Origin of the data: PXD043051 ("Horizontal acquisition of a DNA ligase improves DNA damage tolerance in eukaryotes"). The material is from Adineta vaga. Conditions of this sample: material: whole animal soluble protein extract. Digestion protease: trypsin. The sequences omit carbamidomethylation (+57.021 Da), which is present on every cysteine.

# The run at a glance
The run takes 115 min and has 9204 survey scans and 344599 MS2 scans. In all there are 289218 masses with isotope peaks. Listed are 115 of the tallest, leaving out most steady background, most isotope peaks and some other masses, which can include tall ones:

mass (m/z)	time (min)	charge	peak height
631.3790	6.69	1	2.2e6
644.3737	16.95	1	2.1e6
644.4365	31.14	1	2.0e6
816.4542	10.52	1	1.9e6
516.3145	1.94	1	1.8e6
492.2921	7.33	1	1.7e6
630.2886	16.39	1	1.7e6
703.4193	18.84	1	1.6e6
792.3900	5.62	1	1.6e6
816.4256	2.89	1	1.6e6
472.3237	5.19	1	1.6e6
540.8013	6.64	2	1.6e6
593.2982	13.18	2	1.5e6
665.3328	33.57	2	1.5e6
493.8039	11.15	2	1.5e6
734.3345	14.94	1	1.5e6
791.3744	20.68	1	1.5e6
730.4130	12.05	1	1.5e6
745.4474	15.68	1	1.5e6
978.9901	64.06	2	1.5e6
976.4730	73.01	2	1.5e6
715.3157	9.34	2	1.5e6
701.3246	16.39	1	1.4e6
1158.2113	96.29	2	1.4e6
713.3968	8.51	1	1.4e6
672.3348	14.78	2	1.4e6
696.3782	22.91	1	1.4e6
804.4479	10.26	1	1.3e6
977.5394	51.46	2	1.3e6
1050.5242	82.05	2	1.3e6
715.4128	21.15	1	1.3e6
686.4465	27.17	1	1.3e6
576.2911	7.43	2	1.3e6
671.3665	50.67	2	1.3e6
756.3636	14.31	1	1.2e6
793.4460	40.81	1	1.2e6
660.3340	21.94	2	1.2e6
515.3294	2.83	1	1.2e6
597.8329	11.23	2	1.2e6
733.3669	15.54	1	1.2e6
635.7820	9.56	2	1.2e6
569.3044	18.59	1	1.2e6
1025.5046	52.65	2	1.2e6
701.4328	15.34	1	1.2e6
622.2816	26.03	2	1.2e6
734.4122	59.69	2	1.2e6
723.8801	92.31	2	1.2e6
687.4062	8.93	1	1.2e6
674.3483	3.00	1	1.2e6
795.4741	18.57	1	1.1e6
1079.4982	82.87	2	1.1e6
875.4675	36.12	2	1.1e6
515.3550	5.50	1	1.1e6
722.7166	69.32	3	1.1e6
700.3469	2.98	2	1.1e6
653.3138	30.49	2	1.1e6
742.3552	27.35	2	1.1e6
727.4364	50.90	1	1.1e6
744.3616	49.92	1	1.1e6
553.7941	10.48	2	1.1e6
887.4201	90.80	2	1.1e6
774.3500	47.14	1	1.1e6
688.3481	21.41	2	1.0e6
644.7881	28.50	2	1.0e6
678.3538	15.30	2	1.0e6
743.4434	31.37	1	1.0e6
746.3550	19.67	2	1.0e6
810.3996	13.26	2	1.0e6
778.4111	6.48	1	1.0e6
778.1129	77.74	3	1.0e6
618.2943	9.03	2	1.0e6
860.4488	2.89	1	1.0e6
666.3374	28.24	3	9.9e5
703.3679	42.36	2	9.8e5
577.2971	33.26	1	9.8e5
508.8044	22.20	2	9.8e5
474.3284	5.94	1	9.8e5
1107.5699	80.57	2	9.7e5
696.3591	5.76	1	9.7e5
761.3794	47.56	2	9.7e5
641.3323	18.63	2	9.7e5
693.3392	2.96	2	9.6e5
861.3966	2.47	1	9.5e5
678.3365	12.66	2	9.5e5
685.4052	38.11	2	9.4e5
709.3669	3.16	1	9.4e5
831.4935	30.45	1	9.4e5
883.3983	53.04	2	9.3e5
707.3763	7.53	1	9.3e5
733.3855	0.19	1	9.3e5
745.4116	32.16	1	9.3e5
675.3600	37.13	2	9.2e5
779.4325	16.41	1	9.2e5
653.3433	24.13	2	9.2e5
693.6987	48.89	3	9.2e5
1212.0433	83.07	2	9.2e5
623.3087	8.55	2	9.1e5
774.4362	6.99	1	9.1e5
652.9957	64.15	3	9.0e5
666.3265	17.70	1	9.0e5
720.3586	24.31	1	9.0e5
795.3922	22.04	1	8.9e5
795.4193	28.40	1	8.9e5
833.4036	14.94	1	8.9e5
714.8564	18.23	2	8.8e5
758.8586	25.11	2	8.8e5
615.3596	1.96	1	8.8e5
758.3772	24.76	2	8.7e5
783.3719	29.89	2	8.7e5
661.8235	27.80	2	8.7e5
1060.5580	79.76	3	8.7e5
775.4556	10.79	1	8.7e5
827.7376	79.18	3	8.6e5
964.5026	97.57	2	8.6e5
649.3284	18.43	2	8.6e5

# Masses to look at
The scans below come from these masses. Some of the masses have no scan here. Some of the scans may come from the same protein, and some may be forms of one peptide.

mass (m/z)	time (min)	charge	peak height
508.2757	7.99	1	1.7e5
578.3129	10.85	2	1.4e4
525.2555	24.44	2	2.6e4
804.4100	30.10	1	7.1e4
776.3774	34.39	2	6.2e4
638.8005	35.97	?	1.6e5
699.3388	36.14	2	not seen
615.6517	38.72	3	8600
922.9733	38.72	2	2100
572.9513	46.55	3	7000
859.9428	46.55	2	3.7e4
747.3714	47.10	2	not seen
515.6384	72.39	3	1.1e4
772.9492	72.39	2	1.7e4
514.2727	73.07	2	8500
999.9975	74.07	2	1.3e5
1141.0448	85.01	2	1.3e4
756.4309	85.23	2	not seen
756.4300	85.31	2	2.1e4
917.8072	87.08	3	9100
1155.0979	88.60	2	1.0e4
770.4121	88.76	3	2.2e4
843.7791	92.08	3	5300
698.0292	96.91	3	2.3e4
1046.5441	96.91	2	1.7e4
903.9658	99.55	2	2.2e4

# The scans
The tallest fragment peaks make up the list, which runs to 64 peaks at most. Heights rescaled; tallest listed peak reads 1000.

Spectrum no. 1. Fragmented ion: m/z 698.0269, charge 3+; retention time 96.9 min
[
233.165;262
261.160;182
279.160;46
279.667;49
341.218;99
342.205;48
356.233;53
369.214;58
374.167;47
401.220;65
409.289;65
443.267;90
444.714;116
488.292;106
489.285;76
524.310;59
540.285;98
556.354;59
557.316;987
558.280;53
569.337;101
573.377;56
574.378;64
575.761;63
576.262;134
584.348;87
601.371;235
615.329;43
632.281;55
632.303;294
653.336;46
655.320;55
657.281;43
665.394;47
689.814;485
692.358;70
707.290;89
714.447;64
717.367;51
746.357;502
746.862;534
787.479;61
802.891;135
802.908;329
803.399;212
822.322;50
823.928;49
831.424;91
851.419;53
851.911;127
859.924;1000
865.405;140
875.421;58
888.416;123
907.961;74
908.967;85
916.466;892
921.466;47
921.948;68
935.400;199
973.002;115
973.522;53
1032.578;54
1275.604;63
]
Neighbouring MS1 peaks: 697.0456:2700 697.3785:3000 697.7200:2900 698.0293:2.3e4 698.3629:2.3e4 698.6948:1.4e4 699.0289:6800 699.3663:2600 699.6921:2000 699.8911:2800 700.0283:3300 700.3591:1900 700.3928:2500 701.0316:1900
Best match: FILNLLDLFDSEDPRER, 0.99
Identified fragments:
- a2, 233.17
- b2, 261.16
- y4^2, 279.16
- ILN internal, 341.22
- LLD internal, 342.21
- b3-H2O, 356.23
- y7^2, 444.71
- b4, 488.29
- y4-NH3, 540.29
- y4, 557.32
- a5, 573.38
- y9^2, 575.76
- b5-NH3, 584.35
- b5, 601.37
- y10^2, 632.30
- y5-NH3, 655.32
- y11^2, 689.81
- precursor-NH3^3, 692.36
- b6, 714.45
- y12^2, 746.36
- y12^2 iso1, 746.86
- y13^2, 802.91
- y14-NH3^2, 851.42
- y14^2, 859.92
- y7, 888.42
- y15-NH3^2, 907.96
- y15^2, 916.47
- y16^2, 973.00

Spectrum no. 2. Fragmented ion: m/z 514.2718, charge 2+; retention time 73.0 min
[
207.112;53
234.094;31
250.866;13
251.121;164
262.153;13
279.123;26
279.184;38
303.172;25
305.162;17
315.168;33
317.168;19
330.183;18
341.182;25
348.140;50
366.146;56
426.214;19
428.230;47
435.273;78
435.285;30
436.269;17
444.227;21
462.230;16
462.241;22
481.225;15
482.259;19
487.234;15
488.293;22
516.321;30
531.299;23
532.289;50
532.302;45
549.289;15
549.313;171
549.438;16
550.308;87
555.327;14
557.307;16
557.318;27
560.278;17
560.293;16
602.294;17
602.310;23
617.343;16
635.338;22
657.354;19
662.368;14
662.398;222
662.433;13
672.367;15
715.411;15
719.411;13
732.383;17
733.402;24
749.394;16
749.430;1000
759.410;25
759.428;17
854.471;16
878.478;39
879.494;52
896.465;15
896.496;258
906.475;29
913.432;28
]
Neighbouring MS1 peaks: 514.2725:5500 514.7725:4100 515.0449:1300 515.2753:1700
Best match: MFSINLFR, 0.99
Identified fragments:
- a2, 251.12
- y2-NH3, 305.16
- SIN internal, 315.17
- b3-H2O, 348.14
- b3, 366.15
- y3, 435.27
- FSIN internal, 462.23
- y4-H2O, 531.30
- y4-NH3, 532.29
- y4, 549.31
- y5, 662.40
- y6, 749.43
- y7-H2O, 878.48
- y7, 896.50

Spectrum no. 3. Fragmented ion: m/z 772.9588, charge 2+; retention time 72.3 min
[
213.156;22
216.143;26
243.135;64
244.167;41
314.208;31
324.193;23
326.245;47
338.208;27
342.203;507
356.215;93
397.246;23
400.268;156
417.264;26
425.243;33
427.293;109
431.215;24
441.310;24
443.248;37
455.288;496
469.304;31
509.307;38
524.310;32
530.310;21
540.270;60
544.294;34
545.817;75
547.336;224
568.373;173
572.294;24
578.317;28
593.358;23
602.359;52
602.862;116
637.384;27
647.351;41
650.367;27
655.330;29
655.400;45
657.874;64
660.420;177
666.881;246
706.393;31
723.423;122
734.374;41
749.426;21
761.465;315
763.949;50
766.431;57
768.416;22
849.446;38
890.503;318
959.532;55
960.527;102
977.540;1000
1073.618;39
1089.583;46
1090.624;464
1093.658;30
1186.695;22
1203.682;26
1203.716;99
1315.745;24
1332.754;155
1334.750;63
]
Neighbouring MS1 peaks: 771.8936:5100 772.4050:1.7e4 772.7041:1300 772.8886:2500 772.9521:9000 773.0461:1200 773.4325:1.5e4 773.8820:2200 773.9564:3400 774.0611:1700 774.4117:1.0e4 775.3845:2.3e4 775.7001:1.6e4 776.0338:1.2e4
Best match: VIELLSETIFRPK, 0.99
Identified fragments:
- IE internal, 243.14
- y2, 244.17
- a3, 314.21
- b3-H2O, 324.19
- b3, 342.20
- y3, 400.27
- IFR internal, 417.26
- a4, 427.29
- LSET internal, 431.22
- ELLS internal, 443.25
- b4, 455.29
- IELL internal, 469.30
- y4-NH3, 530.31
- y9^2, 545.82
- y4, 547.34
- b5, 568.37
- y10-H2O^2, 593.36
- y10^2, 602.36
- b6, 655.40
- y11-H2O^2, 657.87
- y5, 660.42
- y11^2, 666.88
- y12^2, 723.42
- y6, 761.47
- precursor-H2O^2, 763.95
- b7-H2O, 766.43
- y7, 890.50
- y8-H2O, 959.53
- y8-NH3, 960.53
- y8, 977.54
- y9, 1090.62
- y10-NH3, 1186.70
- y10, 1203.72
- y11, 1332.75

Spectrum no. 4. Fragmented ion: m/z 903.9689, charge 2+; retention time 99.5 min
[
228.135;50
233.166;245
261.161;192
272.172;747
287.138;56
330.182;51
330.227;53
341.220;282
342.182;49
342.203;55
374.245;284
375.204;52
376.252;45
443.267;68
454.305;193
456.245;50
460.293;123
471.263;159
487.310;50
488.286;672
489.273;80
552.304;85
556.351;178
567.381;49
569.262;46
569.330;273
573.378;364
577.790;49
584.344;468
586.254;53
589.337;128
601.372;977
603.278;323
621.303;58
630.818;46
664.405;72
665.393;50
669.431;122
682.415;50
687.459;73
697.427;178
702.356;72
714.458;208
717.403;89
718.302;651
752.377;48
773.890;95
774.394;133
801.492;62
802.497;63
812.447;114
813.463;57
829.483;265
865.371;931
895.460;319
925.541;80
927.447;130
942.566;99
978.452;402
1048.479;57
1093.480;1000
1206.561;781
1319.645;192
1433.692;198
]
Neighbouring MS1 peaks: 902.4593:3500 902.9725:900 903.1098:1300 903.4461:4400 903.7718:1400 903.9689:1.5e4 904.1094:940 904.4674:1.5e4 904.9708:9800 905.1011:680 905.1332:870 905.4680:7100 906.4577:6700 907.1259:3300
Relative to scan 1, the neutral mass is about 285.14 Da lighter. Recurring here: that scan's b2, b4, b5 and b6. Shifted by that mass, divided by the ion's charge: scan 1's y4 to 272.17 (y2 here), y7 to 603.28 (y5 here), y15^2 to 773.89 (y13^2 here).
Best match: FILNLLDLFDSEDPR, 0.99
Identified fragments:
- LN internal, 228.14
- a2, 233.17
- b2, 261.16
- y2, 272.17
- ILN internal, 341.22
- LLD internal, 342.20
- b3, 374.25
- ILNL internal, 454.31
- NLLD internal, 456.25
- a4, 460.29
- b4-NH3, 471.26
- b4, 488.29
- LDLF internal, 489.27
- a5, 573.38
- b5-NH3, 584.34
- y5-NH3, 586.25
- b5, 601.37
- y5, 603.28
- b6-NH3, 697.43
- b6, 714.46
- y6, 718.30
- y13^2, 773.89
- y13^2 iso1, 774.39
- a7, 801.49
- a7 iso1, 802.50
- b7-NH3, 812.45
- b7, 829.48
- y7, 865.37
- precursor-NH3^2, 895.46
- b8-NH3, 925.54
- b8, 942.57
- y8, 978.45
- y9, 1093.48
- y10, 1206.56
- y11, 1319.65
- y12, 1433.69

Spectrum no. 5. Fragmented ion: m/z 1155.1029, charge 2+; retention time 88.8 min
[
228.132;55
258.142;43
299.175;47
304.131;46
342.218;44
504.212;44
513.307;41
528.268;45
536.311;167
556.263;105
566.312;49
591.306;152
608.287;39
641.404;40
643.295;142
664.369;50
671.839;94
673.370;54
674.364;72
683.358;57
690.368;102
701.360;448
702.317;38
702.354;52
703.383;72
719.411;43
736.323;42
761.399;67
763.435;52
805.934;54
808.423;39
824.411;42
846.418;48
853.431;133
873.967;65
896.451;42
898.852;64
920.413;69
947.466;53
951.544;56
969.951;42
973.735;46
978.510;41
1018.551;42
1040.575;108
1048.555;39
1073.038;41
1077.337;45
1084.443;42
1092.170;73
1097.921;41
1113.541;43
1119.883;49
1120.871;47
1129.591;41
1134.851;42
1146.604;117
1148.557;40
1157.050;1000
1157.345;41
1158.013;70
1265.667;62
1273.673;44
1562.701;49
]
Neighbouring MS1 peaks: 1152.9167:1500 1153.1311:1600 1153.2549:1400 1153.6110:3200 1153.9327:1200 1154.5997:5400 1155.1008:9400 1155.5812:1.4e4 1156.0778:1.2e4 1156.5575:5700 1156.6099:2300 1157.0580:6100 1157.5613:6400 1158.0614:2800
Best match: TLSVYHPQLAYCIVQFLEK, 0.90
Identified fragments:
- y2-H2O, 258.14
- y4, 536.31
- y9-H2O^2, 591.31
- y5, 664.37
- a6, 673.37
- b6-H2O, 683.36
- b6, 701.36
- y6, 763.44
- y8-H2O, 1018.55
- b18-H2O^2, 1073.04
- precursor-NH3^2, 1146.60
- b11, 1273.67

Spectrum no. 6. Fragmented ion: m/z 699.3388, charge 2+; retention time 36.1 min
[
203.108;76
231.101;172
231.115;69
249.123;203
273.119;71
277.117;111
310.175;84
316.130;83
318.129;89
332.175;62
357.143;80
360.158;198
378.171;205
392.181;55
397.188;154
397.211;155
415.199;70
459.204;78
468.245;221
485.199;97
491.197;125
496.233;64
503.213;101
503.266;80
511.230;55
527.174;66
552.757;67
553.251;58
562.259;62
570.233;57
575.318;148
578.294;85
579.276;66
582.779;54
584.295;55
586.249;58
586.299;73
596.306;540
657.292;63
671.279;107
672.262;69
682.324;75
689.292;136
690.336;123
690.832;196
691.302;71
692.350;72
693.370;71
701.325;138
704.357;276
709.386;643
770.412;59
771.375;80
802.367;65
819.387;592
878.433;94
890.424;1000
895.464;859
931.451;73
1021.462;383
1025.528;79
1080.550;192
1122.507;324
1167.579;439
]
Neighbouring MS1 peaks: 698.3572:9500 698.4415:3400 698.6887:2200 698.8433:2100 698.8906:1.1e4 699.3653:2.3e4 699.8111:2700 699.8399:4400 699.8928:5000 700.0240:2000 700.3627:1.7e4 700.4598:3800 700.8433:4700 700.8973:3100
Best match: TESGQWIQASYK, 0.99
Identified fragments:
- b2, 231.10
- SGQ internal, 273.12
- y2, 310.18
- b3, 318.13
- b4-H2O, 357.14
- y3, 397.21
- y4, 468.25
- b5-H2O, 485.20
- b5, 503.21
- y8-H2O^2, 503.27
- y5-H2O, 578.29
- y5-NH3, 579.28
- y10^2, 584.30
- y5, 596.31
- b6-H2O, 671.28
- b6-NH3, 672.26
- b6, 689.29
- precursor-H2O^2, 690.34
- precursor-NH3^2, 690.83
- y6-NH3, 692.35
- y6, 709.39
- b7, 802.37
- y7-NH3, 878.43
- y7, 895.46
- y9, 1080.55
- y10, 1167.58

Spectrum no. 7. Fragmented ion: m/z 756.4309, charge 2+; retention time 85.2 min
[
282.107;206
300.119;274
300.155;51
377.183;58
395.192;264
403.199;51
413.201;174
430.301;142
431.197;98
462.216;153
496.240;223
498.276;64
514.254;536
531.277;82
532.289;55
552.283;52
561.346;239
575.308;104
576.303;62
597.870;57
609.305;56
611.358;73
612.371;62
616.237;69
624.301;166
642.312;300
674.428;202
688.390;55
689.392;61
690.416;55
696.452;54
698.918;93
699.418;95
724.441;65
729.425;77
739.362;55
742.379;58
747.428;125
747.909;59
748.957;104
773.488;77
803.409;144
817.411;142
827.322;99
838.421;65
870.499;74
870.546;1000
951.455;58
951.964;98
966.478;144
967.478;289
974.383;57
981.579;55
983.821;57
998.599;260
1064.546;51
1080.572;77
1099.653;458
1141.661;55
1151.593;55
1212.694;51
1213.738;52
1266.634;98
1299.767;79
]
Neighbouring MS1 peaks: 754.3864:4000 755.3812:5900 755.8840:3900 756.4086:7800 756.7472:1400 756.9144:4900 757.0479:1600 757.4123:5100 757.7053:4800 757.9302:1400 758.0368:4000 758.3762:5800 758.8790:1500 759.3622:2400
Best match: DPSLTQPVIMGLLK, 0.99
Identified fragments:
- b3-H2O, 282.11
- b3, 300.12
- b4-H2O, 395.19
- b4, 413.20
- y4, 430.30
- b5-H2O, 496.24
- PVIMG internal, 498.28
- b5, 514.25
- y5, 561.35
- y11-H2O^2, 597.87
- PVIMGL internal, 611.36
- b6-H2O, 624.30
- b6, 642.31
- y6, 674.43
- y13^2, 698.92
- y13^2 iso1, 699.42
- b7, 739.36
- precursor-H2O^2, 747.43
- precursor-NH3^2, 747.91
- y7, 773.49
- b8, 838.42
- y8, 870.55
- y9-NH3, 981.58
- y9, 998.60
- b10-H2O, 1064.55
- y10, 1099.65
- y12, 1299.77
Apparently also in the isolation window: IMDAIYDLLGEEK/2 at m/z 755.38, with b4 431.20, y4 462.22, y6 688.39, y7 803.41, y8 966.48

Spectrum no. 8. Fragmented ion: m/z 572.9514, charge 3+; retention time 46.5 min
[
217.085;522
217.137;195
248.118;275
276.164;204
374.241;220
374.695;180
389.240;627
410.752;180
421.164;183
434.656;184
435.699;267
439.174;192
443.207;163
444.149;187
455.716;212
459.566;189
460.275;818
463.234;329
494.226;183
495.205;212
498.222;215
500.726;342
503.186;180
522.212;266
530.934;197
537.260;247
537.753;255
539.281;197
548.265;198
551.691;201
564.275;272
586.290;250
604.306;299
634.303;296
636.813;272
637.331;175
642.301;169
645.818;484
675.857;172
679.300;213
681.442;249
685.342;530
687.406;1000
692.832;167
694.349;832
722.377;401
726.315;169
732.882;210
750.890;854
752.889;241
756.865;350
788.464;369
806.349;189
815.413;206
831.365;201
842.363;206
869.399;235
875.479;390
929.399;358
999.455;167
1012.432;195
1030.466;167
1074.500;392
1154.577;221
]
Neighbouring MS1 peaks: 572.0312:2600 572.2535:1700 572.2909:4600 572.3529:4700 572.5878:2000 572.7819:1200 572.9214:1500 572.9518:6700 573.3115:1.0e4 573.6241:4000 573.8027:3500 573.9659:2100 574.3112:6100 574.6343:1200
Best match: SELPHDYSTLNALEK, 0.99
Identified fragments:
- b2, 217.09
- y3, 389.24
- y4, 460.28
- y12^3, 463.23
- HDYS internal, 503.19
- b5, 564.28
- y11-H2O^2, 636.81
- y11^2, 645.82
- b6, 679.30
- y12-H2O^2, 685.34
- y6, 687.41
- y12^2, 694.35
- y13^2, 750.89
- y7, 788.46
- y14^2, 815.41
- b7, 842.36
- y8, 875.48
- b8, 929.40
- b9-H2O, 1012.43
- b9, 1030.47

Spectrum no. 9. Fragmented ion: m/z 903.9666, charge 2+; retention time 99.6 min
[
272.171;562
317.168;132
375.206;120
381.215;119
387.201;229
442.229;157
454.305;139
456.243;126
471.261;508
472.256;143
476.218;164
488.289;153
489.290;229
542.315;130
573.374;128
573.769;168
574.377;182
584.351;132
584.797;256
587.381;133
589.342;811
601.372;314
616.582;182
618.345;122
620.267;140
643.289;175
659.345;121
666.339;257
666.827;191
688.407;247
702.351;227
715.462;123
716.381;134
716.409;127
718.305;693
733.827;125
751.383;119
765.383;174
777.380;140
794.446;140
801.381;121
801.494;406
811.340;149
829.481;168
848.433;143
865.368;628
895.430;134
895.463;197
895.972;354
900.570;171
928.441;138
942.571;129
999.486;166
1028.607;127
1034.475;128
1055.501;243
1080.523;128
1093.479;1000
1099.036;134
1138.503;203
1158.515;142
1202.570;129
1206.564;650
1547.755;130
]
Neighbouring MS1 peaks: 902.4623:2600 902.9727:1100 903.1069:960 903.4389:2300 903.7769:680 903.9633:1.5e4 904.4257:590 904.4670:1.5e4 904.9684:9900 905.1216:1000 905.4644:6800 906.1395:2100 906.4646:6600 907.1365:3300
Same precursor as scan 4 and at about the same time. Shared peaks include scan 4's b5, b7, b8, y2, y6, y7, y9 and y10.
Best match: FILNLLDLFDSEDPR, 0.99
Identified fragments:
- y2, 272.17
- y3, 387.20
- ILNL internal, 454.31
- NLLD internal, 456.24
- b4-NH3, 471.26
- b4, 488.29
- a5, 573.37
- b5-NH3, 584.35
- b5, 601.37
- y6, 718.31
- y13-NH3^2, 765.38
- b7, 829.48
- y7, 865.37
- precursor-NH3^2, 895.46
- precursor-NH3^2 iso1, 895.97
- b8, 942.57
- y9, 1093.48
- y10, 1206.56

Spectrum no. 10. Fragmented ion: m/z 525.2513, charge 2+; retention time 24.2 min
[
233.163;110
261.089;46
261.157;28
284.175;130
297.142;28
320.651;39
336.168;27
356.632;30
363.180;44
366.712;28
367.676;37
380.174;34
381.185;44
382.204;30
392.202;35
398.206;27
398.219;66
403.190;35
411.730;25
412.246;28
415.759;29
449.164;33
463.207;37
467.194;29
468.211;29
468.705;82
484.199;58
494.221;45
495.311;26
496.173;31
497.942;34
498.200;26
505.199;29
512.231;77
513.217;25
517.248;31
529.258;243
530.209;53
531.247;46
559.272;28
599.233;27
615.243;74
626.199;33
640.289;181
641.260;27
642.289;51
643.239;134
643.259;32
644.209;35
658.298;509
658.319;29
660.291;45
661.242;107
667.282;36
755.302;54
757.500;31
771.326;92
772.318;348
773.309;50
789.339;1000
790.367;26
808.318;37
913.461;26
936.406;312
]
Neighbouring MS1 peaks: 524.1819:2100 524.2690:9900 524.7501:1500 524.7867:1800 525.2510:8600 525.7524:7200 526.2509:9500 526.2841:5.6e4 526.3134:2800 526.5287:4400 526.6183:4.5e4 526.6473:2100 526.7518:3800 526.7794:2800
Best match: LFMEMNHK, 0.95
Identified fragments:
- a2, 233.16
- ME internal, 261.09
- b2, 261.16
- y2, 284.18
- y5-H2O^2, 320.65
- y3-NH3, 381.19
- b3, 392.20
- y3, 398.22
- y7^2, 468.71
- y4-NH3, 512.23
- y4, 529.26
- y5-H2O, 640.29
- y5-NH3, 641.26
- y5, 658.30
- y6-H2O, 771.33
- y6-NH3, 772.32
- y6, 789.34
- y7, 936.41

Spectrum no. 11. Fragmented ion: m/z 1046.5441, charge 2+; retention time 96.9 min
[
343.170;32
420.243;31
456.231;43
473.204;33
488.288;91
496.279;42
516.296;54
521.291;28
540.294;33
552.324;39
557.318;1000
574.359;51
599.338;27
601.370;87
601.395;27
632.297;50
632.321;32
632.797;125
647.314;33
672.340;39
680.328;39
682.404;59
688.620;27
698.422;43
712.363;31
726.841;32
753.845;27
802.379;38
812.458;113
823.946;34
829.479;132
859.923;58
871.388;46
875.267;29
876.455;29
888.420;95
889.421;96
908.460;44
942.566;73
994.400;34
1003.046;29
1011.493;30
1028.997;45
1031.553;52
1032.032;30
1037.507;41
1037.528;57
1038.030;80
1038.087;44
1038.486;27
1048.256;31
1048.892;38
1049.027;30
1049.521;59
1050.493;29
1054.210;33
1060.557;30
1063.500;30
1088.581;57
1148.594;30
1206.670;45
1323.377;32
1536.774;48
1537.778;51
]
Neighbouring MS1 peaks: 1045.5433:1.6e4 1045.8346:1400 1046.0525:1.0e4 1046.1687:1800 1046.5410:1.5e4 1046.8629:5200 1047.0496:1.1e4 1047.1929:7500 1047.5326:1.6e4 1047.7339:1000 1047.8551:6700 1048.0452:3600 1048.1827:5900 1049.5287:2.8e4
The same neutral mass as scan 1, in a different charge state and at about the same time. Shared peaks include scan 1's b4, b5, y4, y7, y10^2 and y14^2.
Best match: FILNLLDLFDSEDPRER, 0.99
Identified fragments:
- b4, 488.29
- y4-NH3, 540.29
- y4, 557.32
- b5, 601.37
- y10^2, 632.30
- y5, 672.34
- b7-NH3, 812.46
- b7, 829.48
- y14^2, 859.92
- y7-NH3, 871.39
- y7, 888.42
- y7 iso1, 889.42
- b8, 942.57
- precursor-H2O^2, 1037.53
- precursor-NH3^2, 1038.03

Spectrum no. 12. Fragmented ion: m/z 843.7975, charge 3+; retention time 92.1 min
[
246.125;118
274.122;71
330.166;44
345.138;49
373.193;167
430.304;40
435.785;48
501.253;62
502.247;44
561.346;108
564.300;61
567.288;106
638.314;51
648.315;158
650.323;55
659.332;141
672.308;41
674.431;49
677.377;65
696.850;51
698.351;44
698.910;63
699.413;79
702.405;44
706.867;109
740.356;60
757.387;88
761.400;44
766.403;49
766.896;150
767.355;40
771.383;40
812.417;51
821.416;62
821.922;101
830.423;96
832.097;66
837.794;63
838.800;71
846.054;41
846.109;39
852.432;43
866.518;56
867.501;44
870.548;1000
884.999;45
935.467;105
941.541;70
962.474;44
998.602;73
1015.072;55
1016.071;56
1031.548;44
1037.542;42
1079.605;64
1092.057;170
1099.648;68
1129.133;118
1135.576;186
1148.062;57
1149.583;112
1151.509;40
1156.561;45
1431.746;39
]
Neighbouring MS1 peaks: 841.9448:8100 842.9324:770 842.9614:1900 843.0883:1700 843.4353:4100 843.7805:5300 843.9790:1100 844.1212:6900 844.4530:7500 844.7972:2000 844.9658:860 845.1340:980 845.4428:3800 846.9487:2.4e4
Relative to scan 7, the neutral mass is about 1017.52 Da heavier. The peaks in common include scan 7's y4, y5, y6, y8, y9, y10 and y13^2.
Best match: CIVQFLEKDPSLTQPVIMGLLK, 0.99
Identified fragments:
- a2, 246.13
- b2, 274.12
- b3, 373.19
- y4, 430.30
- y8^2, 435.79
- b4, 501.25
- y5, 561.35
- b9^2, 567.29
- b5, 648.32
- b11-H2O^2, 650.32
- b11^2, 659.33
- y6, 674.43
- y13^2, 698.91
- y13^2 iso1, 699.41
- b12-H2O^2, 706.87
- b13-H2O^2, 757.39
- b6, 761.40
- b13^2, 766.40
- b14-H2O^2, 821.42
- b14-NH3^2, 821.92
- b14^2, 830.42
- precursor-H2O^3, 837.79
- y8, 870.55
- y16^2, 885.00
- y17^2, 941.54
- y9, 998.60
- y18^2, 1015.07
- y10, 1099.65

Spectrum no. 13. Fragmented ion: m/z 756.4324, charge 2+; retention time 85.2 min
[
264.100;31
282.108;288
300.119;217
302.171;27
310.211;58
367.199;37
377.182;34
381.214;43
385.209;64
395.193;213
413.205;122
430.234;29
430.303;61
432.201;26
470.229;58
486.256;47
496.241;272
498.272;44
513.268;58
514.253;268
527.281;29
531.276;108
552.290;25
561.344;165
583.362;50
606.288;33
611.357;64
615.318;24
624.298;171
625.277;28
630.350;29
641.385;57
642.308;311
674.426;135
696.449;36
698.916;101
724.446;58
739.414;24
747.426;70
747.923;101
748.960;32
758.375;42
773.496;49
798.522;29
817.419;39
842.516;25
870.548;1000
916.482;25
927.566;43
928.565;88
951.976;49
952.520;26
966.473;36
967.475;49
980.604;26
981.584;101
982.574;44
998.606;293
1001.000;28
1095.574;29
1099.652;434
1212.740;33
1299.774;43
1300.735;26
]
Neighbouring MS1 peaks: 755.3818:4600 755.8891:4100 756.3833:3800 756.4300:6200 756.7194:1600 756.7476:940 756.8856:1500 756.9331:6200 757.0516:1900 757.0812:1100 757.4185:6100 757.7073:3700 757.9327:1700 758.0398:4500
Same precursor as scan 7 and at about the same time. The peaks in common include that scan's y5, y6, y7, y8, y9, y10, y12 and y13^2.
Best match: DPSLTQPVIMGLLK, 0.99
Identified fragments:
- b3-H2O, 282.11
- b3, 300.12
- SLT internal, 302.17
- PVI internal, 310.21
- a4, 385.21
- b4-H2O, 395.19
- b4, 413.21
- y4, 430.30
- a5, 486.26
- b5-H2O, 496.24
- PVIMG internal, 498.27
- b5, 514.25
- PSLTQ internal, 527.28
- y5, 561.34
- PVIMGL internal, 611.36
- b6-H2O, 624.30
- b6-NH3, 625.28
- y12-H2O^2, 641.39
- b6, 642.31
- y6, 674.43
- y13^2, 698.92
- precursor-H2O^2, 747.43
- precursor-NH3^2, 747.92
- y7, 773.50
- y8, 870.55
- y9-NH3, 981.58
- y9, 998.61
- y10, 1099.65
- y11, 1212.74
- y12, 1299.77

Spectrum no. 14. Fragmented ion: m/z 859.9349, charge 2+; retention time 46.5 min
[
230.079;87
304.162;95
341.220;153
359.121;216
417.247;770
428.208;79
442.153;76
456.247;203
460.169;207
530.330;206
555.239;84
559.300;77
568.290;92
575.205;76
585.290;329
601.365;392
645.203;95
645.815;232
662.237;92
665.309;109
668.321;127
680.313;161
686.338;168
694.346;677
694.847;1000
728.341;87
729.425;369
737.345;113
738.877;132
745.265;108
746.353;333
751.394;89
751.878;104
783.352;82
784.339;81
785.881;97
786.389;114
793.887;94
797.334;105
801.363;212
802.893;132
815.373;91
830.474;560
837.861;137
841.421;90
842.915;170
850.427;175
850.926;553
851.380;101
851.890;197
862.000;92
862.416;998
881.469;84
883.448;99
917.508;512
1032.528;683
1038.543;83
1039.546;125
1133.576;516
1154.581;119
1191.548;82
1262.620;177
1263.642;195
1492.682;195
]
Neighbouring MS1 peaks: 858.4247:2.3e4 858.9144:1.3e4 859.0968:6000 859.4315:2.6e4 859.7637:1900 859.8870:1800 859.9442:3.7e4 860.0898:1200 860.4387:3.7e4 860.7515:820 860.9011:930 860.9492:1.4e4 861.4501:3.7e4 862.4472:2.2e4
Best match: SELPHDYSTLNALEK via the M+2 peak, 0.35; else LLDHSNRSVPSNSHR, 0.15; else other, 0.50
The evidence is split between these peptides.
Identified fragments, assuming the first:
- y10-H2O^2, 568.29
- y11^2, 645.82
- y12^2, 694.35
- y12^2 iso1, 694.85
- b14^2, 785.88
- b14^2 iso1, 786.39
- precursor-NH3^2, 850.43
- precursor-NH3^2 iso1, 850.93
- y9, 1038.54
- y9 iso1, 1039.55

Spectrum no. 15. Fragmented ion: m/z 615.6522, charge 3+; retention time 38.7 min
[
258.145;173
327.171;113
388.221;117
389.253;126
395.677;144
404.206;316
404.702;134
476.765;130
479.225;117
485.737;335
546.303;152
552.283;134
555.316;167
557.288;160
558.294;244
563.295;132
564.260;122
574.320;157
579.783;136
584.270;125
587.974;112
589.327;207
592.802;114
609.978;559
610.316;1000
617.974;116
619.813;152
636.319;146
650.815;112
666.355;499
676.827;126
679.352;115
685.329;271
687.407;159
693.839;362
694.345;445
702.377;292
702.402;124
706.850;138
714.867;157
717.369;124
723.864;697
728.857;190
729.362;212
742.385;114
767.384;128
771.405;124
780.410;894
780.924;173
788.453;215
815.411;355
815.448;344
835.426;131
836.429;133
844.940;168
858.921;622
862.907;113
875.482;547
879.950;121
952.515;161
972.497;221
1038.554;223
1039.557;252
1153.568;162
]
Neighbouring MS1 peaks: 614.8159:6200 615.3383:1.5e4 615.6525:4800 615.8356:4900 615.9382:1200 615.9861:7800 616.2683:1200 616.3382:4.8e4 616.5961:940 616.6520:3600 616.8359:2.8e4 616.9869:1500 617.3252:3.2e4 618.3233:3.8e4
Compared with scan 8, this peptide measures about 128.10 Da heavier. The peaks in common include scan 8's y6, y7, y8, y12^2 and y14^2.
Best match: KSELPHDYSTLNALEK, 0.99
Identified fragments:
- y2-H2O, 258.15
- b3-H2O, 327.17
- b7^2, 404.21
- b8^2, 485.74
- b5, 555.32
- y5-NH3, 557.29
- y5, 574.32
- b10^2, 579.78
- precursor-NH3^3, 609.98
- precursor-NH3^3 iso1, 610.32
- b11^2, 636.32
- y6, 687.41
- y12^2, 694.35
- b13^2, 728.86
- b13^2 iso1, 729.36
- y13-NH3^2, 742.39
- y7, 788.45
- y14^2, 815.41
- y15^2, 858.92
- y8, 875.48
- y9, 1038.55
- y9 iso1, 1039.56
- y10, 1153.57

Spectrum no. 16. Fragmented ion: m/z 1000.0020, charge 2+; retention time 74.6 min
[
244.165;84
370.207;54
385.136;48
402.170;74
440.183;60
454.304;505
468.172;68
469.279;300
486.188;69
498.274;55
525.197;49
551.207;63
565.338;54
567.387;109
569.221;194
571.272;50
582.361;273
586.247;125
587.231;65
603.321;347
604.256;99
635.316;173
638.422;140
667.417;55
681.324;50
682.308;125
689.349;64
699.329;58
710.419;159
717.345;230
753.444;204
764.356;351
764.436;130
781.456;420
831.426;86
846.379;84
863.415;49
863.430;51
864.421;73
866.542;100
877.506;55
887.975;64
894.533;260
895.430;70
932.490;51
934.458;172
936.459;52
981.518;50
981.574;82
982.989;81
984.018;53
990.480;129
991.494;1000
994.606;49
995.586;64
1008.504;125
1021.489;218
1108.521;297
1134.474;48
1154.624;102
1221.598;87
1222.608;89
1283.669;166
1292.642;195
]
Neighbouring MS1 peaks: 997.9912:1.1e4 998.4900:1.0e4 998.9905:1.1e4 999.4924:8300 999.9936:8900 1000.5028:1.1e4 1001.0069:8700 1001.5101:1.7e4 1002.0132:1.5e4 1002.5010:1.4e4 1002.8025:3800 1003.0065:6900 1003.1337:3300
Best match: none found

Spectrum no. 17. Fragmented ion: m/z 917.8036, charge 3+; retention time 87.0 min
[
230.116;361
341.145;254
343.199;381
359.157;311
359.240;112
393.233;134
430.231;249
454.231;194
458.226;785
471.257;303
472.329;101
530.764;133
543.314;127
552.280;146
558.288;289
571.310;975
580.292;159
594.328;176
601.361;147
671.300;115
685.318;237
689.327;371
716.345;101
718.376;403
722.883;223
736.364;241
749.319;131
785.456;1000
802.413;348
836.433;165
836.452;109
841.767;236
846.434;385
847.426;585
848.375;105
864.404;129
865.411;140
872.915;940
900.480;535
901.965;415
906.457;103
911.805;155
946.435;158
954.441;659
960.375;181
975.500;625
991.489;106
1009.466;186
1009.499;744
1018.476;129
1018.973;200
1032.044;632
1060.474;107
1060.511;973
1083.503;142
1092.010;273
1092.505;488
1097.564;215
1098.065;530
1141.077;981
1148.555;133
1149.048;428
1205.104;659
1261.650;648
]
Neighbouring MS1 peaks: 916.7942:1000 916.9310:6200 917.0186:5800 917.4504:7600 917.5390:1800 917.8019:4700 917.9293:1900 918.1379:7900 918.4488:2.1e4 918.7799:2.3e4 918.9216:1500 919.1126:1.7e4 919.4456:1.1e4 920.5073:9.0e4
Best match: TQLQSMLFMNLEQRPVVFEDVAR, 0.99
Identified fragments:
- b2, 230.12
- b3, 343.20
- b4-NH3, 454.23
- b4, 471.26
- b5, 558.29
- y10^2, 594.33
- b6, 689.33
- y12^2, 722.88
- y6, 736.36
- b7, 802.41
- y14^2, 836.45
- y15^2, 901.97
- precursor-H2O^3, 911.81
- y16^2, 975.50
- y17^2, 1032.04
- y18^2, 1097.56
- y18^2 iso1, 1098.07
- y19^2, 1141.08
- y20^2, 1205.10
- y21^2, 1261.65

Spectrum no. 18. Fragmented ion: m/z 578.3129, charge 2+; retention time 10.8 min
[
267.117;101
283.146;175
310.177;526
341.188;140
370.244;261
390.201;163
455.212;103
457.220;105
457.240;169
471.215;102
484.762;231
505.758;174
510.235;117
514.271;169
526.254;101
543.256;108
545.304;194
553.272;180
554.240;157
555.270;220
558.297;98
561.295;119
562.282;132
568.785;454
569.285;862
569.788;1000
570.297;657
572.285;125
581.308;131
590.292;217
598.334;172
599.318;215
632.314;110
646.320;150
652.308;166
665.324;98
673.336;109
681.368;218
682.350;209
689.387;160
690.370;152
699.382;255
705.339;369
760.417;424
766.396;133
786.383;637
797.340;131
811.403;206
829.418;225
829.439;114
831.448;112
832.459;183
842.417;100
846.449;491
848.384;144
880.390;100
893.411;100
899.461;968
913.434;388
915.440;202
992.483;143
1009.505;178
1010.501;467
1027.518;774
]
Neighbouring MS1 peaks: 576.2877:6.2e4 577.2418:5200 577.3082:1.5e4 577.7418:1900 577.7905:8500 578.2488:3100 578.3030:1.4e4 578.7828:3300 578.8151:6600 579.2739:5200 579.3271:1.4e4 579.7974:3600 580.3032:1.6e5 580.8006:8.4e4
Best match: KQINNTFYK, 0.99
Identified fragments:
- y2, 310.18
- b6-H2O^2, 341.19
- b3, 370.24
- y3, 457.24
- y8-NH3^2, 505.76
- y8^2, 514.27
- y4, 558.30
- precursor-NH3^2, 569.79
- b5-NH3, 581.31
- b5, 598.33
- b6-H2O, 681.37
- b6-NH3, 682.35
- b6, 699.38
- y6, 786.38
- b7-NH3, 829.42
- b7, 846.45
- y7, 899.46
- b8-NH3, 992.48
- b8, 1009.51
- y8-NH3, 1010.50
- y8, 1027.52

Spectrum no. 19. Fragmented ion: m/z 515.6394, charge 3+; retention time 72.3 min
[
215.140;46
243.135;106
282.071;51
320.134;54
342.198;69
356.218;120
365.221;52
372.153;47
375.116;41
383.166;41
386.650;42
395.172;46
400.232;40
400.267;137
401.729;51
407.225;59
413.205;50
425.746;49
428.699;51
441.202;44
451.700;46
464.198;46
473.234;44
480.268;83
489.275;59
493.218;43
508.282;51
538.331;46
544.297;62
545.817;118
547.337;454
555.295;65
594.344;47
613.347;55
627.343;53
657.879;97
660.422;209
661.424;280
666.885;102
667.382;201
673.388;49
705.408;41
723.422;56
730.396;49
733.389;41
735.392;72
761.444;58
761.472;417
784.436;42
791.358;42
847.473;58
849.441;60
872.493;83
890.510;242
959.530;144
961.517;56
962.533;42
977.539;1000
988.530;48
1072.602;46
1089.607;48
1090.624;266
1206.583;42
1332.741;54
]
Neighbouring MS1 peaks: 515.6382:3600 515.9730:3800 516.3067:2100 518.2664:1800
Same neutral mass as scan 3, at another charge and at about the same time. Shared peaks include that scan's y6, y7, y8, y9, y9^2, y11, y11^2 and y12^2.
Best match: VIELLSETIFRPK, 0.99
Identified fragments:
- TI internal, 215.14
- IE internal, 243.14
- b3, 342.20
- IEL internal, 356.22
- y3, 400.27
- y8-H2O^2, 480.27
- y8^2, 489.28
- y9^2, 545.82
- y4, 547.34
- y11-H2O^2, 657.88
- y5, 660.42
- y11^2, 666.89
- y12^2, 723.42
- y6, 761.47
- b7, 784.44
- y7-H2O, 872.49
- y7, 890.51
- y8-H2O, 959.53
- y8, 977.54
- y9-H2O, 1072.60
- y9, 1090.62
- y11, 1332.74

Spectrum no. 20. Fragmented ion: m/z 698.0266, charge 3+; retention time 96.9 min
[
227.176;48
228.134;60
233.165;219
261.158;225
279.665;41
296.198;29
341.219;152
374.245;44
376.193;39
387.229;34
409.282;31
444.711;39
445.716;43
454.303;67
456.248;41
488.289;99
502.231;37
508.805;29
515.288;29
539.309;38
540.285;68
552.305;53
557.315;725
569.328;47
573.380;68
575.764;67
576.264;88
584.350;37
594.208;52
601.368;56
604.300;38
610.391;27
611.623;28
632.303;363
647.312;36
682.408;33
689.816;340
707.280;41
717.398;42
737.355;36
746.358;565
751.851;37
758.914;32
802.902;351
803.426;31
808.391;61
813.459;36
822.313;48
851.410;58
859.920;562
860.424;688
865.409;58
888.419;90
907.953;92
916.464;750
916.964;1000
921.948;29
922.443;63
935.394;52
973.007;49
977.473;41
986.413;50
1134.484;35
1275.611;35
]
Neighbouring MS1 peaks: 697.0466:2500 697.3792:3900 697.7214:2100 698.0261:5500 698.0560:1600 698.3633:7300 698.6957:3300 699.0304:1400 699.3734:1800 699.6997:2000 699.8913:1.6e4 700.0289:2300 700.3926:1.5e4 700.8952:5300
Same precursor as scan 1 and at about the same time. Recurring here: that scan's y9^2, y10^2, y11^2, y12^2, y13^2, y14^2, y15^2 and y16^2.
Best match: FILNLLDLFDSEDPRER, 0.99
Identified fragments:
- IL internal, 227.18
- LN internal, 228.13
- a2, 233.17
- b2, 261.16
- ILN internal, 341.22
- b3, 374.25
- y7^2, 444.71
- ILNL internal, 454.30
- NLLD internal, 456.25
- b4, 488.29
- y8^2, 502.23
- y4-H2O, 539.31
- y4-NH3, 540.29
- y4, 557.32
- a5, 573.38
- y9^2, 575.76
- y9^2 iso1, 576.26
- b5-NH3, 584.35
- b5, 601.37
- y10^2, 632.30
- y11^2, 689.82
- y12-H2O^2, 737.36
- y12^2, 746.36
- y13^2, 802.90
- y14-NH3^2, 851.41
- y14^2, 859.92
- y14^2 iso1, 860.42
- y7, 888.42
- y15-NH3^2, 907.95
- y15^2, 916.46
- y15^2 iso1, 916.96
- y16^2, 973.01
- y8-NH3, 986.41

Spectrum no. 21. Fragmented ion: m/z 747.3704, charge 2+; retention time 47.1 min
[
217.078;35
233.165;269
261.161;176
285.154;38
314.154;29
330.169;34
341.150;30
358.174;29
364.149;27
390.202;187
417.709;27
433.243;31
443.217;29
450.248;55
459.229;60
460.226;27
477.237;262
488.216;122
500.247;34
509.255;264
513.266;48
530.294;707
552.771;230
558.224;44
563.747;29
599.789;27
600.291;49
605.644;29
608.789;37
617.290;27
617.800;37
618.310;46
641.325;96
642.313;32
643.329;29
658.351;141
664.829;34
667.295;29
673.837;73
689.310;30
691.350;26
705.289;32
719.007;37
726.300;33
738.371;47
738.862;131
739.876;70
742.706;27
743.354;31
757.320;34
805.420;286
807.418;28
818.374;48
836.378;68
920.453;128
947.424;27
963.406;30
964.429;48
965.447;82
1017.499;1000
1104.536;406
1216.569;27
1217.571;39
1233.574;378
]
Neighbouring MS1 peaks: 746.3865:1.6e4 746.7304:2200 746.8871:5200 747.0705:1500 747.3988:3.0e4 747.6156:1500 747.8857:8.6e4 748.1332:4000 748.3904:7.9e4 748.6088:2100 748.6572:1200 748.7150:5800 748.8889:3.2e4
Best match: FLESPDFQPNTAK, 0.99
Identified fragments:
- a2, 233.17
- b2, 261.16
- b3, 390.20
- y4, 433.24
- b4-H2O, 459.23
- b4, 477.24
- PDFQ internal, 488.22
- y9-H2O^2, 500.25
- y9^2, 509.26
- y5-NH3, 513.27
- y5, 530.29
- y10^2, 552.77
- y11^2, 617.29
- y6-NH3, 641.33
- y6, 658.35
- y12-H2O^2, 664.83
- y12^2, 673.84
- b6, 689.31
- precursor-H2O^2, 738.37
- precursor-NH3^2, 738.86
- y7, 805.42
- b7-H2O, 818.37
- b7, 836.38
- y8, 920.45
- b8-NH3, 947.42
- b8, 964.43
- y9, 1017.50
- y10, 1104.54
- y11-NH3, 1216.57
- y11-NH3 iso1, 1217.57
- y11, 1233.57

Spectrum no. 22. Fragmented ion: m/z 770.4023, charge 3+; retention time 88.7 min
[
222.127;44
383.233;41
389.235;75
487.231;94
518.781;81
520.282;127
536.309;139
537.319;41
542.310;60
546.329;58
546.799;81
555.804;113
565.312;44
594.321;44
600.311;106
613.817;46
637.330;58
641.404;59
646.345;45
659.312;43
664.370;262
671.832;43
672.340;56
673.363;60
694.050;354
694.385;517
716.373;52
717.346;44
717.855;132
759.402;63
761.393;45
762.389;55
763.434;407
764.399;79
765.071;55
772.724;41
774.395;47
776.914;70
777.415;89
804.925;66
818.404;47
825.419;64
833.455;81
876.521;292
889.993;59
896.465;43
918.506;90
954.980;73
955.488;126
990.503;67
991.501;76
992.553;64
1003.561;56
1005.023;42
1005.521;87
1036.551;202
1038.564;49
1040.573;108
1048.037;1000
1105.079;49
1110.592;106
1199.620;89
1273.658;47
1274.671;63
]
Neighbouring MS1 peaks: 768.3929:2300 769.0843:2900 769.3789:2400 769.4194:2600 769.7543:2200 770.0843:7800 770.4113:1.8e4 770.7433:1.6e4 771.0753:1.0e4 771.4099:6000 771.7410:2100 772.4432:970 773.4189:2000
The same neutral mass as scan 5, at another charge and at about the same time. Shared peaks include scan 5's b11, y4, y5 and y6.
Best match: TLSVYHPQLAYCIVQFLEK, 0.99
Identified fragments:
- b4-H2O, 383.23
- y3, 389.24
- SVYH internal, 487.23
- y8^2, 518.78
- b9^2, 520.28
- y4, 536.31
- b10-H2O^2, 546.80
- b10^2, 555.80
- y9^2, 600.31
- b11^2, 637.33
- y5-H2O, 646.35
- y5, 664.37
- b12^2, 717.35
- y6, 763.43
- precursor-H2O^3, 764.40
- y13^2, 804.93
- y7, 876.52
- y15^2, 954.98
- y15^2 iso1, 955.49
- y8, 1036.55
- y17^2, 1048.04
- b10, 1110.59
- y9, 1199.62
- b11, 1273.66
- b11 iso1, 1274.67

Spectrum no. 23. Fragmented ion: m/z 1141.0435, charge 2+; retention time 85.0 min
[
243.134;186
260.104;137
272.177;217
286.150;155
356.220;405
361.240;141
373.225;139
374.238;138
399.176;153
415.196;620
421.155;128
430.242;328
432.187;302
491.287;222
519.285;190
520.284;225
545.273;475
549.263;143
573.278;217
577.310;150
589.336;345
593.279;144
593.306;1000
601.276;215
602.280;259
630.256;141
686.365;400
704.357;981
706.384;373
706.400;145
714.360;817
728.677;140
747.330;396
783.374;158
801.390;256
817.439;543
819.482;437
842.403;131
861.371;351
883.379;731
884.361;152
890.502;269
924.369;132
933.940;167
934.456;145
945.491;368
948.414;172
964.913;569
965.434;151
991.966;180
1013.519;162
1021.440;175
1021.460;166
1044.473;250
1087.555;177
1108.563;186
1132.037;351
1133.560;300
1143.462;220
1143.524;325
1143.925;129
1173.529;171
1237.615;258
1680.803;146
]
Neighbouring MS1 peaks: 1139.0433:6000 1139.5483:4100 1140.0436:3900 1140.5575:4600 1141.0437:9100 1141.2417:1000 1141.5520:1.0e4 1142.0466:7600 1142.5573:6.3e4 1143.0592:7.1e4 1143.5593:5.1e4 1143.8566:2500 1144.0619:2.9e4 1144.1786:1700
Best match: WIDWLSNEEYQIDNNTLK, 0.50; else WIDWLSNEEYQIDNNTIK, 0.50
The I/L forms fit the peaks equally well.
Identified fragments, assuming the first:
- a2, 272.18
- y3, 361.24
- b3, 415.20
- a4, 573.28
- y5, 589.34
- b4, 601.28
- a5, 686.37
- y6, 704.36
- b5, 714.36
- b6-H2O, 783.37
- b6, 801.39
- y7, 817.44
- y15^2, 933.94
- y8, 945.49
- b8, 1044.47
- y9, 1108.56
- precursor-H2O^2, 1132.04
- b9, 1173.53
- y10, 1237.62
- y14, 1680.80

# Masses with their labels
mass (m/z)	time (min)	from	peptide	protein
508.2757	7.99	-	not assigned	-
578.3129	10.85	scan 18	KQINNTFYK	Serine/threonine protein phosphatase 2A regulatory subunit (A0A814JDS3)
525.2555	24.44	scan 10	LFMEMNHK	Serine/threonine protein phosphatase 2A regulatory subunit (A0A814JDS3)
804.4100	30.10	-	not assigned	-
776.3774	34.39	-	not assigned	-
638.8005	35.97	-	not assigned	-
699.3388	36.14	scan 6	TESGQWIQASYK	RNA helicase (A0A815WSP0)
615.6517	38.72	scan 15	KSELPHDYSTLNALEK	Serine/threonine protein phosphatase 2A regulatory subunit (A0A814JDS3)
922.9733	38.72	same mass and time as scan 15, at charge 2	KSELPHDYSTLNALEK	Serine/threonine protein phosphatase 2A regulatory subunit (A0A814JDS3)
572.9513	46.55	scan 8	SELPHDYSTLNALEK	Serine/threonine protein phosphatase 2A regulatory subunit (A0A814JDS3)
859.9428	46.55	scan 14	SELPHDYSTLNALEK via the M+2 peak (only a guess)	Serine/threonine protein phosphatase 2A regulatory subunit (A0A814JDS3), if the peptide is right
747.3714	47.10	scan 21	FLESPDFQPNTAK	Serine/threonine protein phosphatase 2A regulatory subunit (A0A814JDS3)
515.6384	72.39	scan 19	VIELLSETIFRPK	Alpha-MPP (A0A814DKK8)
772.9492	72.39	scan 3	VIELLSETIFRPK	Alpha-MPP (A0A814DKK8)
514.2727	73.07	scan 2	MFSINLFR	Serine/threonine protein phosphatase 2A regulatory subunit (A0A814JDS3)
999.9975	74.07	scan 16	not assigned	-
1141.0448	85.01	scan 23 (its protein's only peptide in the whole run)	WIDWLSNEEYQIDNNTLK (I or L uncertain)	Glycosyl hydrolase family 13 catalytic domain-containing protein (A0A814WJA4) (rests on one peptide)
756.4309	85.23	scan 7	DPSLTQPVIMGLLK	Serine/threonine protein phosphatase 2A regulatory subunit (A0A814JDS3)
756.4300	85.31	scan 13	DPSLTQPVIMGLLK	Serine/threonine protein phosphatase 2A regulatory subunit (A0A814JDS3)
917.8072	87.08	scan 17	TQLQSMLFMNLEQRPVVFEDVAR	Alpha-MPP (A0A814DKK8)
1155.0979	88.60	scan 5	TLSVYHPQLAYCIVQFLEK	Serine/threonine protein phosphatase 2A regulatory subunit (A0A814JDS3)
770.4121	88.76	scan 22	TLSVYHPQLAYCIVQFLEK	Serine/threonine protein phosphatase 2A regulatory subunit (A0A814JDS3)
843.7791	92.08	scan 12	CIVQFLEKDPSLTQPVIMGLLK	Serine/threonine protein phosphatase 2A regulatory subunit (A0A814JDS3)
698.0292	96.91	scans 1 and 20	FILNLLDLFDSEDPRER	Serine/threonine protein phosphatase 2A regulatory subunit (A0A814JDS3)
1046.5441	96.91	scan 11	FILNLLDLFDSEDPRER	Serine/threonine protein phosphatase 2A regulatory subunit (A0A814JDS3)
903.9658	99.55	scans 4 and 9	FILNLLDLFDSEDPR	Serine/threonine protein phosphatase 2A regulatory subunit (A0A814JDS3)

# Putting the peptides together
- Scans 1, 2, 4, 5, 7, 8, 9, 10, 11, 12, 13, 15, 18, 20, 21 and 22: 11 peptides of Serine/threonine protein phosphatase 2A regulatory subunit (XAT740_LOCUS14928, A0A814JDS3, Adineta ricciae). These scans cover residues 203-210, 249-261, 268-284, 307-315, 364-396, 501-508 and 600-615 of its 634 residues. Scan 14 may belong here too.
- Scans 3, 17 and 19: 2 peptides of Alpha-MPP (OKA104_LOCUS10790, A0A814DKK8, Adineta steineri). These scans cover residues 170-182 and 439-461 of its 535 residues.